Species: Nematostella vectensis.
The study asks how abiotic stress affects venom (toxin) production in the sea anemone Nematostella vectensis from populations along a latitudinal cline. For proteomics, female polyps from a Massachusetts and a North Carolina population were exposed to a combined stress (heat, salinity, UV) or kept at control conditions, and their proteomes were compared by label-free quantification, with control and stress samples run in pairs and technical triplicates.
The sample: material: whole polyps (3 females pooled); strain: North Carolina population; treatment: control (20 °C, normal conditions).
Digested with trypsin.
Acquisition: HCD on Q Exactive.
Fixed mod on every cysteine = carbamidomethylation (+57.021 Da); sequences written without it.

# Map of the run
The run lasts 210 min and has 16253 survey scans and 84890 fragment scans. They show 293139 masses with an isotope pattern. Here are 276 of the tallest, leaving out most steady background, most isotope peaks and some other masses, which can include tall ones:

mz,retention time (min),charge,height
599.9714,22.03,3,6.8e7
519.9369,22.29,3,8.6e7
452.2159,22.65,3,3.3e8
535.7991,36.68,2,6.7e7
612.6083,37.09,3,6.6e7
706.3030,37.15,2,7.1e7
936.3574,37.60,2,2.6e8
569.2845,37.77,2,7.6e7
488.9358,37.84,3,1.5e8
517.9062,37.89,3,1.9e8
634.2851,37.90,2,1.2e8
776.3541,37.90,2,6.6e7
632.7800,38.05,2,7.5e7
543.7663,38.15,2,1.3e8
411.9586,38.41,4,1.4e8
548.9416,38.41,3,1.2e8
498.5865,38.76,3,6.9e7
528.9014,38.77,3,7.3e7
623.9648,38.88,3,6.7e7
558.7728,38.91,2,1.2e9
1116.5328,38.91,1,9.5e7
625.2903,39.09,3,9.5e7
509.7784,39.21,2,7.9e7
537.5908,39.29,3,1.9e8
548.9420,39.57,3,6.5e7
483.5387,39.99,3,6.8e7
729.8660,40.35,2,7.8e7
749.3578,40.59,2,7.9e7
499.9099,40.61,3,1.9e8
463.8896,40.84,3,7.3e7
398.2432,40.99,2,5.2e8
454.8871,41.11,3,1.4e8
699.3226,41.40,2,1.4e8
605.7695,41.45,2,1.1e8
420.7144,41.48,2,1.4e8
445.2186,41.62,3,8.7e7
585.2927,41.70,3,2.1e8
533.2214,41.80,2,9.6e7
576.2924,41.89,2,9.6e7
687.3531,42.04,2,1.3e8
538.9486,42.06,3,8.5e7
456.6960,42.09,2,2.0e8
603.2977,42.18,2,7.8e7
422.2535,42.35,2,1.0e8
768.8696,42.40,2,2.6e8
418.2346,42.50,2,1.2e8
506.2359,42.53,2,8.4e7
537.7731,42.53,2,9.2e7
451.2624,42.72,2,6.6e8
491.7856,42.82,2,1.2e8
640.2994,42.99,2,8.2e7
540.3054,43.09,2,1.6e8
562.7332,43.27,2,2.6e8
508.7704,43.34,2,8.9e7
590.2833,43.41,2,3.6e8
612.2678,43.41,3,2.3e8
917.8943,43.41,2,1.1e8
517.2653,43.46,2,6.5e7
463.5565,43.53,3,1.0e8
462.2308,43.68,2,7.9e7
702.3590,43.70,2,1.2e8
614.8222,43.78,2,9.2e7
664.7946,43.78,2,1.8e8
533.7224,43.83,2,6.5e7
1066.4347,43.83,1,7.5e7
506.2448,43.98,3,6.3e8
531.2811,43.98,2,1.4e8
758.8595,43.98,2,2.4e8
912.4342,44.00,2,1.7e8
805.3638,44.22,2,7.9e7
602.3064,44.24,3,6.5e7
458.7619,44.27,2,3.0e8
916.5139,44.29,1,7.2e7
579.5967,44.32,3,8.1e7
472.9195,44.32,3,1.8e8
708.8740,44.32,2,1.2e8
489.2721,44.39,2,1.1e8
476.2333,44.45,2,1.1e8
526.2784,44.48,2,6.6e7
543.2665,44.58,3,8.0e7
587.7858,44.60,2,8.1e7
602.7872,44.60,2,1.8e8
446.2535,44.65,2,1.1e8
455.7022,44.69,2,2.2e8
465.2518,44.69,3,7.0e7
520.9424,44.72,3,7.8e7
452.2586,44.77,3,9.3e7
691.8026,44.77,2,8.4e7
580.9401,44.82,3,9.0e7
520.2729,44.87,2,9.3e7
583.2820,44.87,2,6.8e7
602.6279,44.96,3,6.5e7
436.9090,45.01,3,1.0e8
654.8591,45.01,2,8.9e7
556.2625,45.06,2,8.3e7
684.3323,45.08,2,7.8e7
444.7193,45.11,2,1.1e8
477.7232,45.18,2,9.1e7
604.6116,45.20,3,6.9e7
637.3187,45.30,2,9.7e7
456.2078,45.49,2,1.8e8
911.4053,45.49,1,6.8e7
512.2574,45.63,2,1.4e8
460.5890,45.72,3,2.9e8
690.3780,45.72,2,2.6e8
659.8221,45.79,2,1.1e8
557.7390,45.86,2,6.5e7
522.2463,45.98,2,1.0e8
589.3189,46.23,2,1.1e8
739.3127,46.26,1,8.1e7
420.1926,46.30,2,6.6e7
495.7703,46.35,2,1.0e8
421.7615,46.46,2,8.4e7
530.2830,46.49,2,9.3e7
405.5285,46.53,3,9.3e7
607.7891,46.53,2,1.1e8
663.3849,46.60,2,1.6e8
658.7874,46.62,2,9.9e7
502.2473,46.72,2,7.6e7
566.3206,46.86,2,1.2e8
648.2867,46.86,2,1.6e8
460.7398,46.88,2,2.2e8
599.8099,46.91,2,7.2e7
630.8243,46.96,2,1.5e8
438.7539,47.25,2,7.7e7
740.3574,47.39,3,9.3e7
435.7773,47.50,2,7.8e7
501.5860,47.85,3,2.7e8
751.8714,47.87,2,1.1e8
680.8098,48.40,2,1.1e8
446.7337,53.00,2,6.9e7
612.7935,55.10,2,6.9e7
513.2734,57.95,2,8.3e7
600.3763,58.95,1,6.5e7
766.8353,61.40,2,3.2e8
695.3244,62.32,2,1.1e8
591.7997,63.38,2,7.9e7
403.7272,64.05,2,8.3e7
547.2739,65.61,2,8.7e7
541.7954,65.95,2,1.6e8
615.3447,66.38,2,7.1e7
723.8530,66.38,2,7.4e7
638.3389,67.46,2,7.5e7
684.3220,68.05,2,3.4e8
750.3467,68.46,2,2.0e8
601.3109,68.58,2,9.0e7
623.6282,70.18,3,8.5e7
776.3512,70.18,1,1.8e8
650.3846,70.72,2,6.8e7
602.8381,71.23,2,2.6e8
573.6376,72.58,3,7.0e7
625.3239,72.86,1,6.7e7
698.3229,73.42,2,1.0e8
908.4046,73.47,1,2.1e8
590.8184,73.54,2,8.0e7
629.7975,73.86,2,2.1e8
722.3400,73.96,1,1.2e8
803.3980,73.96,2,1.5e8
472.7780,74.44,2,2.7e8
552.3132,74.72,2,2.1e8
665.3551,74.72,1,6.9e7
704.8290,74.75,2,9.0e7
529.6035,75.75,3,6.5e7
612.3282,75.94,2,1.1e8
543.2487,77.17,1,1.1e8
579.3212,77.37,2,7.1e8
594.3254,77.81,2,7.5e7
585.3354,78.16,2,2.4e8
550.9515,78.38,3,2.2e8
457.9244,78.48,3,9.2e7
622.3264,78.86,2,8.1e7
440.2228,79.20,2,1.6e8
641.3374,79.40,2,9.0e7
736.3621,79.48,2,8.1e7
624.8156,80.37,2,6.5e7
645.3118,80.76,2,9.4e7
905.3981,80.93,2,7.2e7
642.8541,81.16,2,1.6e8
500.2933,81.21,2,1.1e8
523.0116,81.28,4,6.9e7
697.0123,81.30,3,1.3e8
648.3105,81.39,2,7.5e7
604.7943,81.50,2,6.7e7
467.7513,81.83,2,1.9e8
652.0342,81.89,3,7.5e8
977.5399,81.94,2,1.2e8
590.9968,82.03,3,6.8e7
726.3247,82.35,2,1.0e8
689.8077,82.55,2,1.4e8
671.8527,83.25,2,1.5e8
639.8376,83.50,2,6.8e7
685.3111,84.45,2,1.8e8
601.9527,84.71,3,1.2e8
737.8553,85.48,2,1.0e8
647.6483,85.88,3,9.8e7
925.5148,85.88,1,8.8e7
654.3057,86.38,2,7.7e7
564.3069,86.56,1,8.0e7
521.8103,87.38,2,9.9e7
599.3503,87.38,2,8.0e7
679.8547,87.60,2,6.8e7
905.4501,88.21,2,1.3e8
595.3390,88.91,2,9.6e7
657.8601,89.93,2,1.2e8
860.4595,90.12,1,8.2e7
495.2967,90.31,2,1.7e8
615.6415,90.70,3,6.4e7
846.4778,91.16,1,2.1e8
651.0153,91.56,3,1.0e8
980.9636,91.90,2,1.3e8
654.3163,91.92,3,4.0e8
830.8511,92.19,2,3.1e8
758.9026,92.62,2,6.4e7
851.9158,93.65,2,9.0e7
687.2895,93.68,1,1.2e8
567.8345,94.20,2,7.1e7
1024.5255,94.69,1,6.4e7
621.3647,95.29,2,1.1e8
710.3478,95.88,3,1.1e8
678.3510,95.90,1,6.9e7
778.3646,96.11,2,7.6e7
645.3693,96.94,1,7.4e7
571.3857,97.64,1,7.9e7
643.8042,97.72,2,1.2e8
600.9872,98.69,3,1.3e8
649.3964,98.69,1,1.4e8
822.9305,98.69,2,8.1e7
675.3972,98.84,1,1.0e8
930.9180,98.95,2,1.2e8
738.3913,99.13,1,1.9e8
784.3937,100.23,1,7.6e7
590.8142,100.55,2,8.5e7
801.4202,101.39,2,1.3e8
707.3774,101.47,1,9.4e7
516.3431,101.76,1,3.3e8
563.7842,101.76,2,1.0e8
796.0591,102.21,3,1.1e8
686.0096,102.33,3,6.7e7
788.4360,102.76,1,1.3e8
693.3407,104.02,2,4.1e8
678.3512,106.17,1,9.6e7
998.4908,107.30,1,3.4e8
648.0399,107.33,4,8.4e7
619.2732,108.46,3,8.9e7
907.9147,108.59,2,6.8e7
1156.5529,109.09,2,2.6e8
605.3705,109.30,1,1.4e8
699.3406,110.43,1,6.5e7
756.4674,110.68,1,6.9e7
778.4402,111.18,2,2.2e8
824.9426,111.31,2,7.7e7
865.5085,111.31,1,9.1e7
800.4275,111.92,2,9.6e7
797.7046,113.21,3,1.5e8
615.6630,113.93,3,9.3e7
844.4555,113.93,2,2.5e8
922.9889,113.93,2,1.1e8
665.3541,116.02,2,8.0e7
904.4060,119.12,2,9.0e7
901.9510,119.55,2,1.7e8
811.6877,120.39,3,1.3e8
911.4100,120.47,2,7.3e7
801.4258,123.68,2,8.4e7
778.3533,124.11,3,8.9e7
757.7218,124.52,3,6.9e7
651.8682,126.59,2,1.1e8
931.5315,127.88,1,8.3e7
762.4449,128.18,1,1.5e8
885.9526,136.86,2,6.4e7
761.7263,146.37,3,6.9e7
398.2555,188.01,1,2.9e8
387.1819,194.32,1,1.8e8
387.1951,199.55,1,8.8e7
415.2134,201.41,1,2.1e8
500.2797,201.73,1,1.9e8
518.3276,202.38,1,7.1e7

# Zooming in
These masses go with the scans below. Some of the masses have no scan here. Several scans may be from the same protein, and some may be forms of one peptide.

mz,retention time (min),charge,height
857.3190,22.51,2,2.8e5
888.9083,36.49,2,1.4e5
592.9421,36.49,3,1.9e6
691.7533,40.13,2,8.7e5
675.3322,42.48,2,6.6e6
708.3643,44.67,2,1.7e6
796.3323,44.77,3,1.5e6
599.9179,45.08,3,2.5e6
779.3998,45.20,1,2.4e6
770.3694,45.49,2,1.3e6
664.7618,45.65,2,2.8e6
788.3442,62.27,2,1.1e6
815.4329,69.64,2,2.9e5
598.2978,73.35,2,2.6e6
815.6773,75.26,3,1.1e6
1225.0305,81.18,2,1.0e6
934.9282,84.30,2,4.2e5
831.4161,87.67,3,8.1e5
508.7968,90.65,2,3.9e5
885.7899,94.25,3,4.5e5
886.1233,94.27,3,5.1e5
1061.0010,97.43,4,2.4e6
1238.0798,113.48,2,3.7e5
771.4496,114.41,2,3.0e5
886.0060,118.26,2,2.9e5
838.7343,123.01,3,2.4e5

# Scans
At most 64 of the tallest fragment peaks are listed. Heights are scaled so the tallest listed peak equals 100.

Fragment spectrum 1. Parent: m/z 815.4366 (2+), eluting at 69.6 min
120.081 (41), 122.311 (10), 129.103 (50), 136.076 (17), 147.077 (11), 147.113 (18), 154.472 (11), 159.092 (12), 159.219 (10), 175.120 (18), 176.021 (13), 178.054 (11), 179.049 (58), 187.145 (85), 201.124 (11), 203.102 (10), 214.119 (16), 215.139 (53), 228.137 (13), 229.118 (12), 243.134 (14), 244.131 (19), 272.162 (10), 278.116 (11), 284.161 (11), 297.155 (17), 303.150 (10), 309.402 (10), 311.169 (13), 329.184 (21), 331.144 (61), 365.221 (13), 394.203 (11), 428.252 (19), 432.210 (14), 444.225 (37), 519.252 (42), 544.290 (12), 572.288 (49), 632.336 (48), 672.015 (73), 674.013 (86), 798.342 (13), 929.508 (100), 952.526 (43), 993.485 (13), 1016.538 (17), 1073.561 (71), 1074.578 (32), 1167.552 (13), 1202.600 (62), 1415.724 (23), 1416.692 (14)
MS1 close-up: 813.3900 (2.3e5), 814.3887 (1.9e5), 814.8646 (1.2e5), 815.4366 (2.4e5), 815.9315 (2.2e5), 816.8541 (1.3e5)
Putative peptide: TLGGVEGSPTVLNSNGK
Confidence: firm
Fragment matches:
y9	929.51
a2	187.15
y11	1073.56
y12	1202.60
b2	215.14
y1-H2O	129.10
y6	632.34
y5	519.25
y15	1415.72
b4	329.18
b5	428.25
y1	147.11
y10	1016.54
int(GGV)	214.12
int(LGG)	228.14
b4-H2O	311.17
b3	272.16

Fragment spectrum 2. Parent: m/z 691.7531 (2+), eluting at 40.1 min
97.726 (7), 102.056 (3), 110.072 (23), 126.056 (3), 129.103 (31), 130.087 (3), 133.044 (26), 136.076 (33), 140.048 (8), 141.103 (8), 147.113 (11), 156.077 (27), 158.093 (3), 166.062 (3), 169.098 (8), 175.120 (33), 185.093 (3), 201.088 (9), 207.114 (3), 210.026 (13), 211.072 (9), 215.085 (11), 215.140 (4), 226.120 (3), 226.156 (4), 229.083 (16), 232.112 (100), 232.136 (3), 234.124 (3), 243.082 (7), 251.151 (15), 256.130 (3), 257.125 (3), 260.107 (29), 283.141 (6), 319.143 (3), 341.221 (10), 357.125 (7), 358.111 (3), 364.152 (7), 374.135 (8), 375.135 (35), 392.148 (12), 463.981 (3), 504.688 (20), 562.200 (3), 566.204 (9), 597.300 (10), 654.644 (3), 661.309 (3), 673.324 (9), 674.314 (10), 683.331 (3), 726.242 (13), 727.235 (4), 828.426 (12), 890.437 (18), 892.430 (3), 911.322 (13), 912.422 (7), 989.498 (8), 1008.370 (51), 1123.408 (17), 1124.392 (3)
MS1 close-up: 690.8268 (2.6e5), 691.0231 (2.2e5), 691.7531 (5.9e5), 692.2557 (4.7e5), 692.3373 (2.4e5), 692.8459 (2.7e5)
Putative peptide: CVDPGQCSCYH
Confidence: firm
Fragment matches:
a2	232.11
y8	1008.37
b3	375.14
Imm-Y	136.08
b2	260.11
y1	156.08
a1	133.04
Imm-H	110.07
y8(2+)	504.69
y9	1123.41
y7	911.32
y5	726.24
y4	566.20
b3-H2O	357.13
int(PGQ)	283.14
y9(2+)	562.20
y2	319.14

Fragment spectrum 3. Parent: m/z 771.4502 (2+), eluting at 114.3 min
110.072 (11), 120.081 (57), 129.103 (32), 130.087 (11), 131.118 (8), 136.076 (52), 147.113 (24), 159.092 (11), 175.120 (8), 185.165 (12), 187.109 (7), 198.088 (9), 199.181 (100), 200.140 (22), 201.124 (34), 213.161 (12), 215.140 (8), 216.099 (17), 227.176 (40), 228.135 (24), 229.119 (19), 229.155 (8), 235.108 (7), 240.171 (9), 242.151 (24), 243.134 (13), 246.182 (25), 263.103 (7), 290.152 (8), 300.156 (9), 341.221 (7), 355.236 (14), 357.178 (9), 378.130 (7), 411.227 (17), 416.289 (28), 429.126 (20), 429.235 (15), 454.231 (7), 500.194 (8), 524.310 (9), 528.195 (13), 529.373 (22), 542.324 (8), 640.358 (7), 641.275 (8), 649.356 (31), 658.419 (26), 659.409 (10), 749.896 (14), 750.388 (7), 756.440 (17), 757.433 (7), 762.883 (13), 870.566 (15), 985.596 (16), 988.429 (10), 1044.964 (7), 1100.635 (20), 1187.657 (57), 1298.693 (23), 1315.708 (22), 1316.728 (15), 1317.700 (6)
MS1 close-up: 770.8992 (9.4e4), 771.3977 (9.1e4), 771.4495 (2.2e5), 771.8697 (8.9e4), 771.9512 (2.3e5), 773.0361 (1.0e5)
Putative peptide: LLQSDDVLELGIVK
Confidence: firm
Fragment matches:
a2	199.18
y11	1187.66
b2	227.18
y1-H2O	129.10
y12-H2O(2+)	649.36
y4	416.29
y6	658.42
y2	246.18
int(LQ)	242.15
y1	147.11
y12-NH3	1298.69
y12	1315.71
y5	529.37
int(QS)	216.10
y9	985.60
y8	870.57
b3	355.24
int(LE)	243.13
int(VL-CO)	185.17
int(VL)	213.16
y1-NH3	130.09
int(QS-H2O)	198.09
int(ELG)	300.16
int(LE-CO)	215.14
y2-NH3	229.16

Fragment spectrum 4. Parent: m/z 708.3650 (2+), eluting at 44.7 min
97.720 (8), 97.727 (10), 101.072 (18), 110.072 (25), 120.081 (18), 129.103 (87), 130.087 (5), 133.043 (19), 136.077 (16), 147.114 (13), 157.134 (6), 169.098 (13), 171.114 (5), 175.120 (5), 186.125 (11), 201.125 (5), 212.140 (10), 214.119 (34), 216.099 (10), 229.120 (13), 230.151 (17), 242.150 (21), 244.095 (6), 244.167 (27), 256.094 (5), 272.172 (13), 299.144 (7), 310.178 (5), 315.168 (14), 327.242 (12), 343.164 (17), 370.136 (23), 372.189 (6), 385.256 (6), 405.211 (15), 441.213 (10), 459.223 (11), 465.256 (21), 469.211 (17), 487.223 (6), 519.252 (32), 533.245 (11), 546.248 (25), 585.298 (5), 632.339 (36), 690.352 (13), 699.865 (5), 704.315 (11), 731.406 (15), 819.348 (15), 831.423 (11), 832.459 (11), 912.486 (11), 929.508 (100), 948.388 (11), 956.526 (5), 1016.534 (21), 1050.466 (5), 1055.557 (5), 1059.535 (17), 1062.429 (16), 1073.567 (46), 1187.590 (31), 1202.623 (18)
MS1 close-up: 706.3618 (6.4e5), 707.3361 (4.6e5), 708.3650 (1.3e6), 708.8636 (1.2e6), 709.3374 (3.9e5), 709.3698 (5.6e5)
Relative to scan 1, this peptide measures about 214.14 Da lighter. Recurring here: scan 1's y1, y5, y6, y9, y10, y11 and y12.
Putative peptide: GGVEGSPTVLNSNGK
Confidence: firm
Fragment matches:
y9	929.51
y1-H2O	129.10
y11	1073.57
y6	632.34
b3	214.12
y5	519.25
y10	1016.53
y9(2+)	465.26
y12	1202.62
b4	343.16
b6-H2O	469.21
y4	405.21
y7	731.41
a4	315.17
int(VE)	229.12
y1	147.11
y8	832.46
a6	459.22
y9-NH3	912.49
a3	186.13
b6	487.22
y11-H2O	1055.56
y1-NH3	130.09
int(TV)	201.13

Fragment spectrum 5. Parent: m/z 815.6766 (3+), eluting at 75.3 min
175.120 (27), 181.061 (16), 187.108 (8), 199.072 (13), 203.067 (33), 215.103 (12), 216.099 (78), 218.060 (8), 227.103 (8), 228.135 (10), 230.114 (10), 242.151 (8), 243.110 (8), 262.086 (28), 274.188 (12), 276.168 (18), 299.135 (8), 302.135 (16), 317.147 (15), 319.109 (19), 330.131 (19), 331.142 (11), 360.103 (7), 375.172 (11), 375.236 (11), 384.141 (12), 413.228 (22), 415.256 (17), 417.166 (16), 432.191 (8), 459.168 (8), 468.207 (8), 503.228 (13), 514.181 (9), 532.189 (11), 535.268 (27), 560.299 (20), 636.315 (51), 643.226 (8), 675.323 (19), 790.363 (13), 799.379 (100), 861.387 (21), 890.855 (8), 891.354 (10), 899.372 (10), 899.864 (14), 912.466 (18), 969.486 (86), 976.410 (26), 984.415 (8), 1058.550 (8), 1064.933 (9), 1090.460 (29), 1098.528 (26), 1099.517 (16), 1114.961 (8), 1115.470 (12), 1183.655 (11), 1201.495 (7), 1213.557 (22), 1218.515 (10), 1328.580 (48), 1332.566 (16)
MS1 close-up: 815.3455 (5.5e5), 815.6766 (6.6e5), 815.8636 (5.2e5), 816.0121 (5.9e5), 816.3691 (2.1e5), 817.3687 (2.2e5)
Putative peptide: SQTCGLCGTFNQNDADDFHTR at M+1
Confidence: firm
Fragment matches:
b2	216.10
y9	1090.46
y1	175.12
y8	976.41
y3	413.23
y7	861.39
y4	560.30
y5	675.32
int(TCG)	319.11
y2	276.17
y11	1332.57
b3	317.15
b2-NH3	199.07
y19(2+)+i	1115.47
int(CGL)	331.14
y15-NH3(2+)+i	891.35
y10	1218.52
y15(2+)	899.37
int(TCGL)	432.19
y15-NH3(2+)	890.86
y17(2+)	984.42
b3-H2O	299.14
y19(2+)	1114.96
b4-H2O	459.17
y10-NH3	1201.50

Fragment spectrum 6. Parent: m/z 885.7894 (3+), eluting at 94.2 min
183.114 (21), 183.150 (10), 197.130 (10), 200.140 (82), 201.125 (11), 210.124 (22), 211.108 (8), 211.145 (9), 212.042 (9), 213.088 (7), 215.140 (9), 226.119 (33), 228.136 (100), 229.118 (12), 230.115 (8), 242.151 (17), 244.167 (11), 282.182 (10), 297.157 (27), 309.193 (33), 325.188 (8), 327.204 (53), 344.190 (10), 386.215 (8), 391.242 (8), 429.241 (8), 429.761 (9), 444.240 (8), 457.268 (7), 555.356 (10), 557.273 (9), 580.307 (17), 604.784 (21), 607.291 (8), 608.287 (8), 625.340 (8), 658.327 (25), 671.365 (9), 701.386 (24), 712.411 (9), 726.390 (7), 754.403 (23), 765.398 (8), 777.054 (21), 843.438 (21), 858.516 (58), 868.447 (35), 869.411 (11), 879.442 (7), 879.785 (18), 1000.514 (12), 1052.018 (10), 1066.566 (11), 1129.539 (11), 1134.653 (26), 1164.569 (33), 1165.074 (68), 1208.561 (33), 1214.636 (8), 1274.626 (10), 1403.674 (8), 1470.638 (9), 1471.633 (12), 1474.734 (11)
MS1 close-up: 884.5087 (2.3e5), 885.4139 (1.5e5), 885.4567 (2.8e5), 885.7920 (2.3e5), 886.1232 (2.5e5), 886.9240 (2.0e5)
Putative peptide: QVVPQASQLTQAEDGEDPKLEMLK at M+1
Confidence: good
Fragment matches:
b2	228.14
a2	200.14
y21(2+)+i	1165.07
y7	858.52
b3	327.20
int(PQ)	226.12
b3-H2O	309.19
y21(2+)	1164.57
int(PQA)	297.16
b2-H2O	210.12
precursor-NH3(3+)	879.79
int(QL)	242.15
y10(2+)	580.31
y13	1474.73
y19(2+)	1052.02
y11	1274.63
int(VP)	197.13
int(LT)	215.14
y7(2+)	429.76
int(PKLEML)	712.41
b2-NH3	211.11
y12	1403.67
int(TQ)	230.12
int(VPQ)	325.19
y3	391.24
precursor-H2O(3+)	879.44
int(DP)	213.09

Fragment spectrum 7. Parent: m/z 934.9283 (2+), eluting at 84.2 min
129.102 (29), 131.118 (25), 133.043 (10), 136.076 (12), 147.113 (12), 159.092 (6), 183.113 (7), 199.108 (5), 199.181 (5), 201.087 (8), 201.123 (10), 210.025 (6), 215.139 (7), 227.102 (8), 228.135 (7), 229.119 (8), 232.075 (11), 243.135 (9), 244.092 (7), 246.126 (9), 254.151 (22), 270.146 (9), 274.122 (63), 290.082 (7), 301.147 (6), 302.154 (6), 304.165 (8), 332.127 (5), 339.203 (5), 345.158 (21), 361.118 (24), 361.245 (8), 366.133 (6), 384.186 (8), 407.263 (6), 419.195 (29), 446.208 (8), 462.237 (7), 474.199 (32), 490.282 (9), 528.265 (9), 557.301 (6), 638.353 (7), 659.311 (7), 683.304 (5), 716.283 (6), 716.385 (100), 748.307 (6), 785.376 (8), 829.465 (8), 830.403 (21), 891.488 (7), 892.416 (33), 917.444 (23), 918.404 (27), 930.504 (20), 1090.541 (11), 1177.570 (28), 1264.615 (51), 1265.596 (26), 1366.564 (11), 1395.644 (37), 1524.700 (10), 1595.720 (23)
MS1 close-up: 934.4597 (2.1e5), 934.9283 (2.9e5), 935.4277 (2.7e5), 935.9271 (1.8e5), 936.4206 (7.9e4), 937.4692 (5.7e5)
Putative peptide: LCAEMSSCTLPEETIK
Confidence: firm
Fragment matches:
y6	716.39
b2	274.12
y11	1264.62
y12	1395.64
b4	474.20
y1-H2O	129.10
y10	1177.57
int(CAE)	361.12
y14	1595.72
b3	345.16
y8	930.50
y1	147.11
int(CA)	232.08
y9	1090.54
y13	1524.70
Imm-C(cam)	133.04
y4	490.28
a2	246.13
y3	361.25
a4	446.21
int(PE)	227.10
int(AE)	201.09
y7	829.47
int(TL)	215.14
int(AEM)	332.13
int(PE-CO)	199.11

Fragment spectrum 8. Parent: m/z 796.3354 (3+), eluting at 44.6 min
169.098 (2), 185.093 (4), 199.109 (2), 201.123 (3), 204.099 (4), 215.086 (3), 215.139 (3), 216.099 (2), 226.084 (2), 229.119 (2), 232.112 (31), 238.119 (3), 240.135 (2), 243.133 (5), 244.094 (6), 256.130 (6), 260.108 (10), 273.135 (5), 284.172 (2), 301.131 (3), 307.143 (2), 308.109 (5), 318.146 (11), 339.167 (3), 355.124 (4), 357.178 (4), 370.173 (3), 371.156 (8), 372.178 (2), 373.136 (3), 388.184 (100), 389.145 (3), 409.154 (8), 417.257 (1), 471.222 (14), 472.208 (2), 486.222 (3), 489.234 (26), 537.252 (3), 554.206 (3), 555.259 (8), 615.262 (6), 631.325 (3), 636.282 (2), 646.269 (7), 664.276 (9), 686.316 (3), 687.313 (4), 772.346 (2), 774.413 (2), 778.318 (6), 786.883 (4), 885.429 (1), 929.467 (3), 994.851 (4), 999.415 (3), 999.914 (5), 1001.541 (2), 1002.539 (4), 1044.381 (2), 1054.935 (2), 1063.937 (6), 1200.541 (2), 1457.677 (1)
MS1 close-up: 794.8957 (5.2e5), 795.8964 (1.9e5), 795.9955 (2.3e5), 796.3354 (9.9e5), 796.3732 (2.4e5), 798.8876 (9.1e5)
Putative peptide: CVEGCYCEKEGELMNNEHK at M+1
Confidence: good
Fragment matches:
a2	232.11
b2	260.11
y17(2+)	1063.94
y16(2+)+i	999.91
y16(2+)	999.42
y6	772.35
y10	1200.54
y2	284.17
y17-H2O(2+)	1054.94
y12	1457.68
y7	885.43

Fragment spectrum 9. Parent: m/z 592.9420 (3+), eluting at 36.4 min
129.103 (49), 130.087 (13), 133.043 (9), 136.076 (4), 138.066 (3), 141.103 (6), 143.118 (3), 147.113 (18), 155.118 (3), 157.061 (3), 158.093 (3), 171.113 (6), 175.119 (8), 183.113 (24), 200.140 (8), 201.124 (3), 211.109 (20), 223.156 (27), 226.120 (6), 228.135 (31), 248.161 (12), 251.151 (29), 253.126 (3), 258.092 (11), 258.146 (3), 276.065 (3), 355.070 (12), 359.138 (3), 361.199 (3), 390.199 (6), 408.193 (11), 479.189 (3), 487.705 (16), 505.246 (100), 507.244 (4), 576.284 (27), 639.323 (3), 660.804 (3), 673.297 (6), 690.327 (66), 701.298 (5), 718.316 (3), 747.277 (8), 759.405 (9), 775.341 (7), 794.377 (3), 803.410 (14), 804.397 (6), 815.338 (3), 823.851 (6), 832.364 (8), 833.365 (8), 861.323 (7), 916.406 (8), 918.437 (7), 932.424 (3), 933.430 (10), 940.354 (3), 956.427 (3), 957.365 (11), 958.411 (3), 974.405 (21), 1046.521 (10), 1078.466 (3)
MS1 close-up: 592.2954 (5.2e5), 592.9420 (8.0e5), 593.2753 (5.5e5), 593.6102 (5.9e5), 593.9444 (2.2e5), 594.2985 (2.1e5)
Putative peptide: LNNDKNCDINAPCTK
Confidence: firm
Fragment matches:
y4	505.25
y6	690.33
y1-H2O	129.10
b2	228.14
y5	576.28
b8	974.41
b2-NH3	211.11
y1	147.11
b8(2+)	487.71
y7	803.41
y1-NH3	130.09
y2	248.16
int(PC)	258.09
y3	408.19
Imm-C(cam)	133.04
y14(2+)	832.36
a2	200.14
y8	918.44
y13(2+)	775.34
y6-NH3	673.30
y14-NH3(2+)	823.85
y11(2+)	660.80
y4(2+)	253.13
y9	1078.47
int(CD)	276.07
y12(2+)	718.32
int(PCT)	359.14
b8-NH3(2+)	479.19

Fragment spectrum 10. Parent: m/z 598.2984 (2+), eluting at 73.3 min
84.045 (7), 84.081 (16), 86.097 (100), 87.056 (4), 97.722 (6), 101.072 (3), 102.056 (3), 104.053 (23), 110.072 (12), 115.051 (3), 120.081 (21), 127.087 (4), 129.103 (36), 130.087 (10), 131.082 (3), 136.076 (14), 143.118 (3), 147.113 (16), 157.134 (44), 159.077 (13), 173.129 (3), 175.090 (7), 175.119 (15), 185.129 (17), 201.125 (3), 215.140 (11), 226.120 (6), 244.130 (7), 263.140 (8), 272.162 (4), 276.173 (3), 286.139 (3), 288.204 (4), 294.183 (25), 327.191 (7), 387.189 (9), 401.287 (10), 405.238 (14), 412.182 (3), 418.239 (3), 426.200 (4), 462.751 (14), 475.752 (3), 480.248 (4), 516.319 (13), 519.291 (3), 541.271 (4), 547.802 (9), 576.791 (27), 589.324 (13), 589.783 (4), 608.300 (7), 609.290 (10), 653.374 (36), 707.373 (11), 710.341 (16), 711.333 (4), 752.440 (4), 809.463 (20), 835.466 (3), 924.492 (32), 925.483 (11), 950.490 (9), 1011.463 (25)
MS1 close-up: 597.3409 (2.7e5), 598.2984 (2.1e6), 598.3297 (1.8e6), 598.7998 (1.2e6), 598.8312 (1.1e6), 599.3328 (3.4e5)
Putative peptide: ALSDVTGEEFK
Confidence: firm
Fragment matches:
Imm-L/I	86.10
a2	157.13
y1-H2O	129.10
y2	294.18
y9	1011.46
Imm-F	120.08
b2	185.13
y6	710.34
y1	147.11
Imm-K-NH3	84.08
y5	609.29
y1-NH3	130.09
b4	387.19
Imm-E-H2O	84.05
precursor-NH3(2+)	589.78
b3	272.16
y2-H2O	276.17
Imm-E	102.06
Probable co-eluting peptide: TGIDGVHDILR/2 at m/z 598.33, with b2 159.08, y1 175.12, y2 288.20, y3 401.29, y4 516.32, y5 653.37, y6 752.44, y7 809.46, y8 924.49

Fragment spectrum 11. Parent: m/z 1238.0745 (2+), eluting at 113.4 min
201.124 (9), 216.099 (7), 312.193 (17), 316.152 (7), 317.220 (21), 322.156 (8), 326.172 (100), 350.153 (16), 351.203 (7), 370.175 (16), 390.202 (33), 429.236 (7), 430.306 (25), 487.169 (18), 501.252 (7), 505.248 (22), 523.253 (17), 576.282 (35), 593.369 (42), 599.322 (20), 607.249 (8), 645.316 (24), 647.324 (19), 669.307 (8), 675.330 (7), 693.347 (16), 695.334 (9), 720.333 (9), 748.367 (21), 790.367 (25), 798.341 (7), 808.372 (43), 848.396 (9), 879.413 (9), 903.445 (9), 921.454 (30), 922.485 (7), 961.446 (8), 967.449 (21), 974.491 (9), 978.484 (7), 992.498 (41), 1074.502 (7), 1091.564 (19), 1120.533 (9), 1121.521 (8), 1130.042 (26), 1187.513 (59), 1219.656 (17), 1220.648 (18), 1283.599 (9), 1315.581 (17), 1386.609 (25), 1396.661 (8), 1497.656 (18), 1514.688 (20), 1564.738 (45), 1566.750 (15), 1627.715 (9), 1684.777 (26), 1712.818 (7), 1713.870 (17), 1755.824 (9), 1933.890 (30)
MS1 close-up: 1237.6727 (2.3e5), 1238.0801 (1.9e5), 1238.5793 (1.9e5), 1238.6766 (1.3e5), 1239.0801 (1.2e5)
Putative peptide: YWEQLAGIQAQPEYECSAFGK
Confidence: firm
Fragment matches:
y10	1187.51
y15	1684.78
y12	1386.61
y13	1514.69
y13-NH3	1497.66
y11	1315.58
b2	350.15
b7	848.40
b5	720.33
y16	1755.82
y14	1627.72
a2	322.16
b4	607.25
y6	669.31
y7	798.34
y3	351.20

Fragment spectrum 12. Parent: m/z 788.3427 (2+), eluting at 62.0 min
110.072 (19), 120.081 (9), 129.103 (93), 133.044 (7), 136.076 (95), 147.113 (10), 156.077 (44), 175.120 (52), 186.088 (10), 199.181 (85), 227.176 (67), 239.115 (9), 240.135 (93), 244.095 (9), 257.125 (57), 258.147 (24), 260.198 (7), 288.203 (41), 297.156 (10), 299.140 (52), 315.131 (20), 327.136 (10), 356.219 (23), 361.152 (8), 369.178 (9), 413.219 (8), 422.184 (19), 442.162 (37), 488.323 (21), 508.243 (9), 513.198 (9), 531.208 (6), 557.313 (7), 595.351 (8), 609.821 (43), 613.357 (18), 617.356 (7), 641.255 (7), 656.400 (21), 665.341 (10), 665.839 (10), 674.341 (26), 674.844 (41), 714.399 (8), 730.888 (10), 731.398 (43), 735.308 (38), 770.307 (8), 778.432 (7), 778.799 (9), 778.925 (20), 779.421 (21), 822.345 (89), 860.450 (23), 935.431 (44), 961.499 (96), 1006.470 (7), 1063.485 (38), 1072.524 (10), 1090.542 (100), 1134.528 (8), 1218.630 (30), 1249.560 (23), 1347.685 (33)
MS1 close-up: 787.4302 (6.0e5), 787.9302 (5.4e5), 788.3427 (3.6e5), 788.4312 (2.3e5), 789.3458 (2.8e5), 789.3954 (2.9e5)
Putative peptide: YYDAGAISPTDCSR
Confidence: firm
Fragment matches:
Imm-Y	136.08
y7	822.35
a2	299.14
y1	175.12
y8	935.43
y10	1063.49
y6	735.31
b3	442.16
y12	1249.56
int(DAGA)	315.13
y3	422.18
b2	327.14
int(DAG)	244.10
b4	513.20
y11	1134.53
b6	641.26
y9	1006.47
Imm-C(cam)	133.04

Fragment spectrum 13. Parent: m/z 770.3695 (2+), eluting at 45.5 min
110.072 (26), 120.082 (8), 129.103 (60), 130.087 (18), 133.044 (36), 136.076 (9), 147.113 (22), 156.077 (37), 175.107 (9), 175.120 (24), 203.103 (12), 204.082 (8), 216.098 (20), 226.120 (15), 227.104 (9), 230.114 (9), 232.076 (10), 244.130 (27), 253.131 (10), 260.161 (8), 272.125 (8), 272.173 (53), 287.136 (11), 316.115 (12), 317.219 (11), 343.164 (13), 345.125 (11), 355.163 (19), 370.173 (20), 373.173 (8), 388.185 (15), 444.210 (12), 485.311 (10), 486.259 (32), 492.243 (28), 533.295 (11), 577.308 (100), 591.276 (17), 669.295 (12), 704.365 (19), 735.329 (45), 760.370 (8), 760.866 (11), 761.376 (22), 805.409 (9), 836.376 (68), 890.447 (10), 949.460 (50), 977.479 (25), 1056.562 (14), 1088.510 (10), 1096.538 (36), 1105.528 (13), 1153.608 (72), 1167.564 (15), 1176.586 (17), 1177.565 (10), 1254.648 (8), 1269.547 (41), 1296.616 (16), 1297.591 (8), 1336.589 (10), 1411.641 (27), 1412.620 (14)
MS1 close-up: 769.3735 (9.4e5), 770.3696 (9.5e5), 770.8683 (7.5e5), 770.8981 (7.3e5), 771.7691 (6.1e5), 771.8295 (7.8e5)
Putative peptide: KDEAFLTGADSTER
Confidence: good
Fragment matches:
y8	836.38
y9	949.46
y7	735.33
y10	1096.54
y4	492.24
b2	244.13
y13	1411.64
y1	175.12
b6	704.37
b3-H2O	355.16
b5	591.28
y12	1296.62
y11	1167.56
b2-H2O	226.12
y3-NH3	388.19
b4	444.21
int(DEA)	316.12
y2-NH3	287.14
int(TGA)	230.11
b7	805.41
b2-NH3	227.10
Imm-F	120.08
b3	373.17

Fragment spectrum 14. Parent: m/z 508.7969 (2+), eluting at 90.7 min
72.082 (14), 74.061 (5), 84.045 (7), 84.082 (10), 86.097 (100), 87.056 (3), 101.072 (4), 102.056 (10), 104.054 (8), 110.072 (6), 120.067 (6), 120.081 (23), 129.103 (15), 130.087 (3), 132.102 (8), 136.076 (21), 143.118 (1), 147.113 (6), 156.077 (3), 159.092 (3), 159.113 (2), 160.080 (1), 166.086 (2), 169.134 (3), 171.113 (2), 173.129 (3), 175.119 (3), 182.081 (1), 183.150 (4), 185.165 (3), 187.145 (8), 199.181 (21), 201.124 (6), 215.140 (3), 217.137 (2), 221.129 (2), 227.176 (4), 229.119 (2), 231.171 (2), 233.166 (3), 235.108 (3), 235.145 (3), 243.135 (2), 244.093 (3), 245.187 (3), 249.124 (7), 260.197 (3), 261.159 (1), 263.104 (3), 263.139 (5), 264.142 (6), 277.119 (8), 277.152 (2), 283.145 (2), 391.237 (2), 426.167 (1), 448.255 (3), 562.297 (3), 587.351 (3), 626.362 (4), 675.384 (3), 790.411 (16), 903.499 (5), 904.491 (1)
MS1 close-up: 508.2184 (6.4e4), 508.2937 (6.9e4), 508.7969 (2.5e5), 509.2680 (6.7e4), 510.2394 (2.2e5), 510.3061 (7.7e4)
Putative peptide: IIDLNGPFK
Confidence: good
Fragment matches:
Imm-L/I	86.10
Imm-F	120.08
a2	199.18
y7	790.41
y1-H2O	129.10
Imm-K-NH3	84.08
int(ID-CO)	201.12
y1	147.11
y8	903.50
b2	227.18
b6	626.36
y1-NH3	130.09
Imm-N	87.06
y4	448.26
y5	562.30
y6	675.38
int(ID)	229.12
y3	391.24
y2-NH3	277.15

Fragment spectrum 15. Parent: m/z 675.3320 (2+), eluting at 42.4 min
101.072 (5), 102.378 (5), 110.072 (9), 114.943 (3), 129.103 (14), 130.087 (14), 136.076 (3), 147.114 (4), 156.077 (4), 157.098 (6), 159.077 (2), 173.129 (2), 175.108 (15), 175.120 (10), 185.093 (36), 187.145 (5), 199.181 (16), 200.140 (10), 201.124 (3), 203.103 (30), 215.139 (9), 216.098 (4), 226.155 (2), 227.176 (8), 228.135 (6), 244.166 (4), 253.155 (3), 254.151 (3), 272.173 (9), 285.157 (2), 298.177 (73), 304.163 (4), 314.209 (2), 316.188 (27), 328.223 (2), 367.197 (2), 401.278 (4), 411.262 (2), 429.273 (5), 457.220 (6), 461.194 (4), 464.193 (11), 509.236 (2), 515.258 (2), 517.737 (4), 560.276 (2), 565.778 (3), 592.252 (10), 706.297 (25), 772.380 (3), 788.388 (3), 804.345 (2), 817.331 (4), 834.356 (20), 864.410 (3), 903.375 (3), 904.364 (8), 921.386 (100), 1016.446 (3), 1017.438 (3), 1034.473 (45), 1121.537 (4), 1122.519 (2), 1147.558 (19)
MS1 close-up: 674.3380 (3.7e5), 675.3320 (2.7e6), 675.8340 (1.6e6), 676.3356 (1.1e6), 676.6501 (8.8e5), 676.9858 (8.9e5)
Putative peptide: TTLLSQNQCER
Confidence: firm
Fragment matches:
y7	921.39
b3-H2O	298.18
y8	1034.47
b2-H2O	185.09
b2	203.10
b3	316.19
y5	706.30
y6	834.36
y9	1147.56
int(LL-CO)	199.18
a2	175.11
y3	464.19
y1	175.12
y4	592.25
int(TL)	215.14
y7-NH3	904.36
int(LL)	227.18
int(TL-CO)	187.15
b4	429.27
Imm-Q	101.07
y2	304.16
y7(2+)	461.19
y6-NH3	817.33
int(SQ)	216.10
a4	401.28
y8(2+)	517.74
y8-NH3	1017.44
y7-H2O	903.38
int(LS)	201.12
b4-H2O	411.26
int(LLS)	314.21
int(LS-CO)	173.13
int(TLL)	328.22

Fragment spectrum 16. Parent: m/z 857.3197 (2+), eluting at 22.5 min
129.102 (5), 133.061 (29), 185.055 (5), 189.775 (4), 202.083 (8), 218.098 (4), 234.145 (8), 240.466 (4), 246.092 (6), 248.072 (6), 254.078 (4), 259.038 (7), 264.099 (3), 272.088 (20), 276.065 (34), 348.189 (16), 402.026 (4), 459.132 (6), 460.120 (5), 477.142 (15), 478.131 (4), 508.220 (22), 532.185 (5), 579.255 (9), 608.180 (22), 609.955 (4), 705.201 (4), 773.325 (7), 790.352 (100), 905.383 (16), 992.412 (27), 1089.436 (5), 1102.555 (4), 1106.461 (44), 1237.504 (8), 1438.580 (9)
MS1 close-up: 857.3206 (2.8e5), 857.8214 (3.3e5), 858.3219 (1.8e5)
Putative peptide: DCSNMNSDPNACNSK
Confidence: firm
Fragment matches:
y7	790.35
y10	1106.46
b2	276.07
y9	992.41
b5	608.18
y4	508.22
y8	905.38
y3	348.19
b4	477.14
y5	579.26
y13	1438.58
y2	234.15
int(SN)	202.08
y11	1237.50
y7-NH3	773.33
b4-H2O	459.13
int(NM)	246.09
a2	248.07
b4-NH3	460.12
y1-H2O	129.10
y10-NH3	1089.44
b6-NH3	705.20
int(NM-CO)	218.10

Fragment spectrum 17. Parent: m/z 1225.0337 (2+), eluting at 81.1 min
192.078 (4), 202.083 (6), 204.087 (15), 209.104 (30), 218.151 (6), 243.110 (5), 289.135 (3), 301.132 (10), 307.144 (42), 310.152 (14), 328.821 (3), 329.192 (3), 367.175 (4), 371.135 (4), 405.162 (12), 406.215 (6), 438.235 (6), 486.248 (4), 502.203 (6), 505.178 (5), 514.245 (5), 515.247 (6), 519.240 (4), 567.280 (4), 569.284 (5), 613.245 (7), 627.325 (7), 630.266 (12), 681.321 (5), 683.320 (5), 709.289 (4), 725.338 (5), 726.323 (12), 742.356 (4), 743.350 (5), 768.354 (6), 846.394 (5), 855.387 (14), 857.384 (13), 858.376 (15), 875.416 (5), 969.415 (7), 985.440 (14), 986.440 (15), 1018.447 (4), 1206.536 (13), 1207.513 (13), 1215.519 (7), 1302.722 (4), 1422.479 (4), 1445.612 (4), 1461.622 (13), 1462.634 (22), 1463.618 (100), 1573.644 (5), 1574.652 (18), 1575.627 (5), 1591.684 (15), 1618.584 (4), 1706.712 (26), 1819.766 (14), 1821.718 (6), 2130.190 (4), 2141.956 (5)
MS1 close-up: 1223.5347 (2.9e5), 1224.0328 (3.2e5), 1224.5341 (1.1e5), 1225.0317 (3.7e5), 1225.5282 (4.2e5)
Putative peptide: SNWNQLDQPCSTYSSNEGYAK
Confidence: firm
Fragment matches:
y13	1463.62
y15	1706.71
y14-NH3	1574.65
b7	858.38
b8	986.44
y14	1591.68
y8	855.39
y11	1206.54
b5	630.27
b6-NH3	726.32
int(NW)	301.13
b8-NH3	969.42
b5-NH3	613.25
b4	502.20
b2	202.08
y2	218.15
y7	768.35
y4	438.24
y6	681.32
b6-H2O	725.34
b6	743.35
int(NQ)	243.11
y9	1018.45
b3-NH3	371.14
y13-H2O	1445.61
y5	567.28

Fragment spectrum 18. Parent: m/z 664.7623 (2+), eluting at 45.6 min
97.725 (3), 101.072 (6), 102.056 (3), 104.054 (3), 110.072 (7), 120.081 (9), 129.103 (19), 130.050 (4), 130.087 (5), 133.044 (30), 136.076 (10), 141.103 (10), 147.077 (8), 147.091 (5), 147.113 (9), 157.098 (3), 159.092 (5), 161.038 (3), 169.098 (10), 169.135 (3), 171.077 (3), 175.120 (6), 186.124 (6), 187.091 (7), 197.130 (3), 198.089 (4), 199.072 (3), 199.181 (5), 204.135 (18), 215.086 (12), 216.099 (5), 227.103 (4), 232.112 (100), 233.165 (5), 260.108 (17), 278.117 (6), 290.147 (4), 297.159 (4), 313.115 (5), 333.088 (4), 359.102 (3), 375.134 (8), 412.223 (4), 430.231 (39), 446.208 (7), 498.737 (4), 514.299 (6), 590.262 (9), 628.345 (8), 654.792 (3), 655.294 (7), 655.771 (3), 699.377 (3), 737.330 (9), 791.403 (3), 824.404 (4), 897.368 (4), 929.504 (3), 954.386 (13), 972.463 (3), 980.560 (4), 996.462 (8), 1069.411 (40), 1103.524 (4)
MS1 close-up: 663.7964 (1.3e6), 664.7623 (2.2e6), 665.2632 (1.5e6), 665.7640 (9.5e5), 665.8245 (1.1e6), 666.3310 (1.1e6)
Putative peptide: CVDGCFCPEGK
Confidence: firm
Fragment matches:
a2	232.11
y9	1069.41
y4	430.23
a1	133.04
y1-H2O	129.10
y2	204.14
b2	260.11
y8	954.39
y5	590.26
Imm-F	120.08
y6	737.33
y1	147.11
b3	375.13
y2-H2O	186.12
y1-NH3	130.09
int(DGC)	333.09
y7	897.37
int(PE)	227.10
y4-H2O	412.22
Imm-E	102.06

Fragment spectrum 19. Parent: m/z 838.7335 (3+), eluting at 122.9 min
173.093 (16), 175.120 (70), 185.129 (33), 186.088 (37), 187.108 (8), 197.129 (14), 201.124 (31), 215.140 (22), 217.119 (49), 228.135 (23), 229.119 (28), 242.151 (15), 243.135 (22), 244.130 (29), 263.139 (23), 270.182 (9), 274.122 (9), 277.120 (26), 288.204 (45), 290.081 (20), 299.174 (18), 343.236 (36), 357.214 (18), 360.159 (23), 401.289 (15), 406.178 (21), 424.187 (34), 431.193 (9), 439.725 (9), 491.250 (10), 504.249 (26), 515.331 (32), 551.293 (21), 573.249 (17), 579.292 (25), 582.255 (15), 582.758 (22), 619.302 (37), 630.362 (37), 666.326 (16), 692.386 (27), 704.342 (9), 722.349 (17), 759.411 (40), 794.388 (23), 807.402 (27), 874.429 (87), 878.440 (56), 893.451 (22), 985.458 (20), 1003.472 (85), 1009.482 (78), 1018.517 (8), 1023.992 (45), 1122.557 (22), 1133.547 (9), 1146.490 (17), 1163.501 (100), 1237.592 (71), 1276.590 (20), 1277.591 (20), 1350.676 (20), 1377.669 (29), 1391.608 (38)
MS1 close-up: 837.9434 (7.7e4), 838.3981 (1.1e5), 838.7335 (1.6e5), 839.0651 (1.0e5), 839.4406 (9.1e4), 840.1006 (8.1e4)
Putative peptide: LQEHAIDAMLDLCEDEDNLLR at M+1
Confidence: firm
Fragment matches:
y9	1163.50
y7	874.43
y8	1003.47
b9	1009.48
b11	1237.59
y1	175.12
b8	878.44
y2	288.20
y11	1391.61
b11(2+)	619.30
y5	630.36
int(AI)	185.13
y4	515.33
int(ID-CO)	201.12
int(ID)	229.12
b7	807.40
b5	579.29
int(NL)	228.14
int(MLD)	360.16
b10	1122.56
y9(2+)+i	582.76
a5	551.29
y8-H2O	985.46
b12	1350.68
y10+i	1277.59
int(CE)	290.08
y10	1276.59
y9-H2O(2+)	573.25
y9(2+)	582.26
b2	242.15
y3	401.29
int(LC)	274.12
b8(2+)	439.73

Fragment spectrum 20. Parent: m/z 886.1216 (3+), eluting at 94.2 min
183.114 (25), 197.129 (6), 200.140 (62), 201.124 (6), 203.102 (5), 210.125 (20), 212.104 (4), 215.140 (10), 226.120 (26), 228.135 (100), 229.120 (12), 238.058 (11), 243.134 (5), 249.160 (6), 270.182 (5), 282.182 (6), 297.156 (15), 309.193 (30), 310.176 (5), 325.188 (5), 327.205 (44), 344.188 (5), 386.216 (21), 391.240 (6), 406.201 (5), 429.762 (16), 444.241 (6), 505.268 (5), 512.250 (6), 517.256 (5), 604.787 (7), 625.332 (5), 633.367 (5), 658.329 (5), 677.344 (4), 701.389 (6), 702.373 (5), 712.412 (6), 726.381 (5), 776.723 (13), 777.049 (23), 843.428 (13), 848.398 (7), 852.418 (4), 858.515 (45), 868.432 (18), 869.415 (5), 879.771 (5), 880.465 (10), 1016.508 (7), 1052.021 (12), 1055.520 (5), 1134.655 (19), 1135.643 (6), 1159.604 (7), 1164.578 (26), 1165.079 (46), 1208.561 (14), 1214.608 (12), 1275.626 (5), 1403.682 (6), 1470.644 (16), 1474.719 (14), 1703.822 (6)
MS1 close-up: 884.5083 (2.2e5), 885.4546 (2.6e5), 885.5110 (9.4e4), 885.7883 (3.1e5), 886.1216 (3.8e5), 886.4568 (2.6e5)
Putative peptide: QVVPQ[Deamidated]ASQLTQAEDGEDPKLEMLK at M+1
Confidence: tentative
Alternative assignments: QVVPQASQLTQAEDGEDPKLEMLK at M+2 (speculative)
The 1 Da shift has two readings: isotope or deamidation.
Fragment matches under the best match:
b2	228.14
a2	200.14
y21(2+)	1165.08
y7	858.52
b3	327.21
b3-H2O	309.19
y21(3+)	777.05
b2-H2O	210.13
y7(2+)	429.76
y13	1474.72
y22(2+)	1214.61
y19(2+)	1052.02
int(LT)	215.14
y10	1159.60
y18(2+)	1016.51
y12	1403.68
int(VP)	197.13
y15	1703.82
int(PKLEML)	712.41
y3	391.24
y5	633.37
int(LE)	243.13
b3-NH3	310.18
precursor-H2O(3+)	879.77
y15(2+)	852.42

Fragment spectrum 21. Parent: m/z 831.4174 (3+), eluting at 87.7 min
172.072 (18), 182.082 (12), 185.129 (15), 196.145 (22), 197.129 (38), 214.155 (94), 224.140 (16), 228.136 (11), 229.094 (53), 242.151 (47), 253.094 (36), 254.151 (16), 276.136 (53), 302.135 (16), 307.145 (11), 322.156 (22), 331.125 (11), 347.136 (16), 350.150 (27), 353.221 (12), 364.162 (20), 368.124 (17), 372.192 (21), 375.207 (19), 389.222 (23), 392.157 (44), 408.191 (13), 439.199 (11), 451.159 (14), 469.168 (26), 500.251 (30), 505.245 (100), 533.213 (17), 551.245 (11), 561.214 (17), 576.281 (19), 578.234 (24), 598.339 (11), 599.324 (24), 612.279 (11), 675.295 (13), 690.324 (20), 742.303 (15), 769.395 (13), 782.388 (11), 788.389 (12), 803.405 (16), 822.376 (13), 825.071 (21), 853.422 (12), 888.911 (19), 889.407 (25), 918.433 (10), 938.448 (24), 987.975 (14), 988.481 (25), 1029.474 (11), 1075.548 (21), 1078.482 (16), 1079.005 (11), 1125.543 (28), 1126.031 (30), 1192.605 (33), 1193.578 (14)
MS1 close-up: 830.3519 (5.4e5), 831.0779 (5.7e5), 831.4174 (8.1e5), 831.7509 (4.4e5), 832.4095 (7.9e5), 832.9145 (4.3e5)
Putative peptide: QIFQVVLNNDKNCDINAPCTK at M+1
Confidence: firm
Fragment matches:
y4	505.25
a2	214.16
b2	242.15
b4-NH3	500.25
y19(2+)	1125.54
y17(2+)+i	988.48
y15(2+)+i	889.41
b5-NH3	599.32
y16(2+)	938.45
b3	389.22
b3-NH3	372.19
precursor-H2O(3+)	825.07
y6	690.32
y15(2+)	888.91
int(FQV)	375.21
y5	576.28
y9	1078.48
y7	803.41
b2-H2O	224.14
y17(2+)	987.98
y3	408.19
y20(3+)	788.39
b5-H2O	598.34
y8	918.43

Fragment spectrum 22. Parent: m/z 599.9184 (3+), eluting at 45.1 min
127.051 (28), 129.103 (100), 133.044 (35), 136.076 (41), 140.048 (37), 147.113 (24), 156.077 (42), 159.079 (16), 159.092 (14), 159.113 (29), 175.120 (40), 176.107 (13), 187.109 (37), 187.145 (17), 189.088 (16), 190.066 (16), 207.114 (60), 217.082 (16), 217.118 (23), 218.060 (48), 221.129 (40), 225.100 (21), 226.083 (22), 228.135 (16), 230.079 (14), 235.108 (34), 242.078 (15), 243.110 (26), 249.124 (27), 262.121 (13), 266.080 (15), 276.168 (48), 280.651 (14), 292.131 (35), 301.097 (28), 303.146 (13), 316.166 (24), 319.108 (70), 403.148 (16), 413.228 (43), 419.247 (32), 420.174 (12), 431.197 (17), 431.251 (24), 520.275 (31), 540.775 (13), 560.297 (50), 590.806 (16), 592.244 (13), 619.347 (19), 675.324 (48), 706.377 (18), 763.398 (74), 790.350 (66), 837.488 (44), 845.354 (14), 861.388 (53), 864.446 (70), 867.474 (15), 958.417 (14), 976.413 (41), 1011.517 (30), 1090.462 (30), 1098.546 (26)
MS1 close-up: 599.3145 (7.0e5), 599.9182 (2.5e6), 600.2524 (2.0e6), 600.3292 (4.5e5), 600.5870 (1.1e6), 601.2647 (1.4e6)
Putative peptide: CGTFNQNDADDFHTR
Confidence: firm
Fragment matches:
b3	319.11
y6	790.35
y3(2+)	207.11
y7	861.39
y4	560.30
b2	218.06
y5	675.32
y2	276.17
y3	413.23
y8	976.41
y1	175.12
a1	133.04
y9	1090.46
b3-H2O	301.10
y7(2+)	431.20
a2	190.07
y4(2+)	280.65

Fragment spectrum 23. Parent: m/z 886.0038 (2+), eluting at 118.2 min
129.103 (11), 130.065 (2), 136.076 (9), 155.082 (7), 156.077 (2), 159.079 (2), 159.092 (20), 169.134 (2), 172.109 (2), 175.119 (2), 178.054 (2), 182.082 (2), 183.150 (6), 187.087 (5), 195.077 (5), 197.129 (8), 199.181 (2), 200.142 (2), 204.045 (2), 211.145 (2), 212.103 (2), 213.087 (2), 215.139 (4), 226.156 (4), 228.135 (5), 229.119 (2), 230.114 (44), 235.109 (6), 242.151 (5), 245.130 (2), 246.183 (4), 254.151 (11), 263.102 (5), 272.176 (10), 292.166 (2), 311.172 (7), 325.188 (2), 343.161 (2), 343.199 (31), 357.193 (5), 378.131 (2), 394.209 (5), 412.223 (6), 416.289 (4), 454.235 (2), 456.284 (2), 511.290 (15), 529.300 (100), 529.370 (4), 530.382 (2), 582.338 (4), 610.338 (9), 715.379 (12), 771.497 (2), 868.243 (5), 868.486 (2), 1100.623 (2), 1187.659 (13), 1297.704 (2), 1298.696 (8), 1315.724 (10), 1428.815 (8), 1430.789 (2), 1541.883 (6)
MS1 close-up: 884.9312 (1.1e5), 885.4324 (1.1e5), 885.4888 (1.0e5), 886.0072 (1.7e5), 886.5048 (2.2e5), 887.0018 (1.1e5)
Relative to scan 3, the neutral mass is about 229.11 Da heavier. Shared peaks include scan 3's y2, y4, y5, y11 and y12. Shifted by that mass: that scan's b2 to 456.28 (b4 here).
Putative peptide: TQLLQSDDVLELGIVK
Confidence: firm
Fragment matches:
b2	230.11
b3	343.20
y11	1187.66
y1-H2O	129.10
y12	1315.72
y13	1428.82
y12-NH3	1298.70
y14	1541.88
y2	246.18
y5	529.37
y4	416.29
y7	771.50
b3-H2O	325.19
y10	1100.62
y12-H2O	1297.70
b4	456.28
b2-H2O	212.10
b2-NH3	213.09

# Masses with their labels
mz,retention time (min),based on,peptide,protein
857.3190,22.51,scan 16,DCSNMNSDPNACNSK,Uncharacterized protein (A7RWN6)
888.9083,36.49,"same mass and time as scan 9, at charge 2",LNNDKNCDINAPCTK,Uncharacterized protein (A7RWN6)
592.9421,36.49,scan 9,LNNDKNCDINAPCTK,Uncharacterized protein (A7RWN6)
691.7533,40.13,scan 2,CVDPGQCSCYH,Uncharacterized protein (A7RWN6)
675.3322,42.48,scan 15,TTLLSQNQCER,Uncharacterized protein (A7RWN6)
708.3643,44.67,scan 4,GGVEGSPTVLNSNGK,Uncharacterized protein (A7RWN6)
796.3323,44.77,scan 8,CVEGCYCEKEGELMNNEHK at M+1,Uncharacterized protein (A7RWN6)
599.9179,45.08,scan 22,CGTFNQNDADDFHTR,Uncharacterized protein (A7RWN6)
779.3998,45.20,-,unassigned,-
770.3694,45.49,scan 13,KDEAFLTGADSTER,Apoptosis inhibitor 5 (A7SVC3)
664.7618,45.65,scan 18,CVDGCFCPEGK,Uncharacterized protein (A7RWN6)
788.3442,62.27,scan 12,YYDAGAISPTDCSR,Uncharacterized protein (A7RWN6)
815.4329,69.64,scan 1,TLGGVEGSPTVLNSNGK,Uncharacterized protein (A7RWN6)
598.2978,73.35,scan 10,ALSDVTGEEFK,Apoptosis inhibitor 5 (A7SVC3)
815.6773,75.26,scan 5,SQTCGLCGTFNQNDADDFHTR at M+1,Uncharacterized protein (A7RWN6)
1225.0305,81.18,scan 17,SNWNQLDQPCSTYSSNEGYAK,Uncharacterized protein (A7RWN6)
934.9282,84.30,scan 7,LCAEMSSCTLPEETIK,Apoptosis inhibitor 5 (A7SVC3)
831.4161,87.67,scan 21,QIFQVVLNNDKNCDINAPCTK at M+1,Uncharacterized protein (A7RWN6)
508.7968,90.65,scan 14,IIDLNGPFK,Uncharacterized protein (A7RWN6)
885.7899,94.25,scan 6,QVVPQASQLTQAEDGEDPKLEMLK at M+1,Apoptosis inhibitor 5 (A7SVC3)
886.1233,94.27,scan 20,QVVPQ[Deamidated]ASQLTQAEDGEDPKLEMLK at M+1 (uncertain),Apoptosis inhibitor 5 (A7SVC3)
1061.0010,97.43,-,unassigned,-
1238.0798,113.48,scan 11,YWEQLAGIQAQPEYECSAFGK,Uncharacterized protein (A7RWN6)
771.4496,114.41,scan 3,LLQSDDVLELGIVK,Apoptosis inhibitor 5 (A7SVC3)
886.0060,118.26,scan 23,TQLLQSDDVLELGIVK,Apoptosis inhibitor 5 (A7SVC3)
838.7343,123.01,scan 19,LQEHAIDAMLDLCEDEDNLLR at M+1,Apoptosis inhibitor 5 (A7SVC3)

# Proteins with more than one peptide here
- Scans 1, 2, 4, 5, 8, 9, 11, 12, 14, 15, 16, 17, 18, 21 and 22: 15 peptides of Uncharacterized protein (NEMVEDRAFT_v1g203270, A7RWN6). These scans cover residues 377-387, 513-533, 775-800, 807-817, 918-934, 977-997, 1026-1046, 1052-1060, 1159-1177, 1283-1296 and 1303-1323 of its 1633 residues.
- Scans 3, 6, 7, 10, 13, 19, 20 and 23: 7 peptides of Apoptosis inhibitor 5 (NEMVEDRAFT_v1g133978, A7SVC3). These scans cover residues 59-79, 105-120, 186-196, 267-306 and 359-372 of its 437 residues.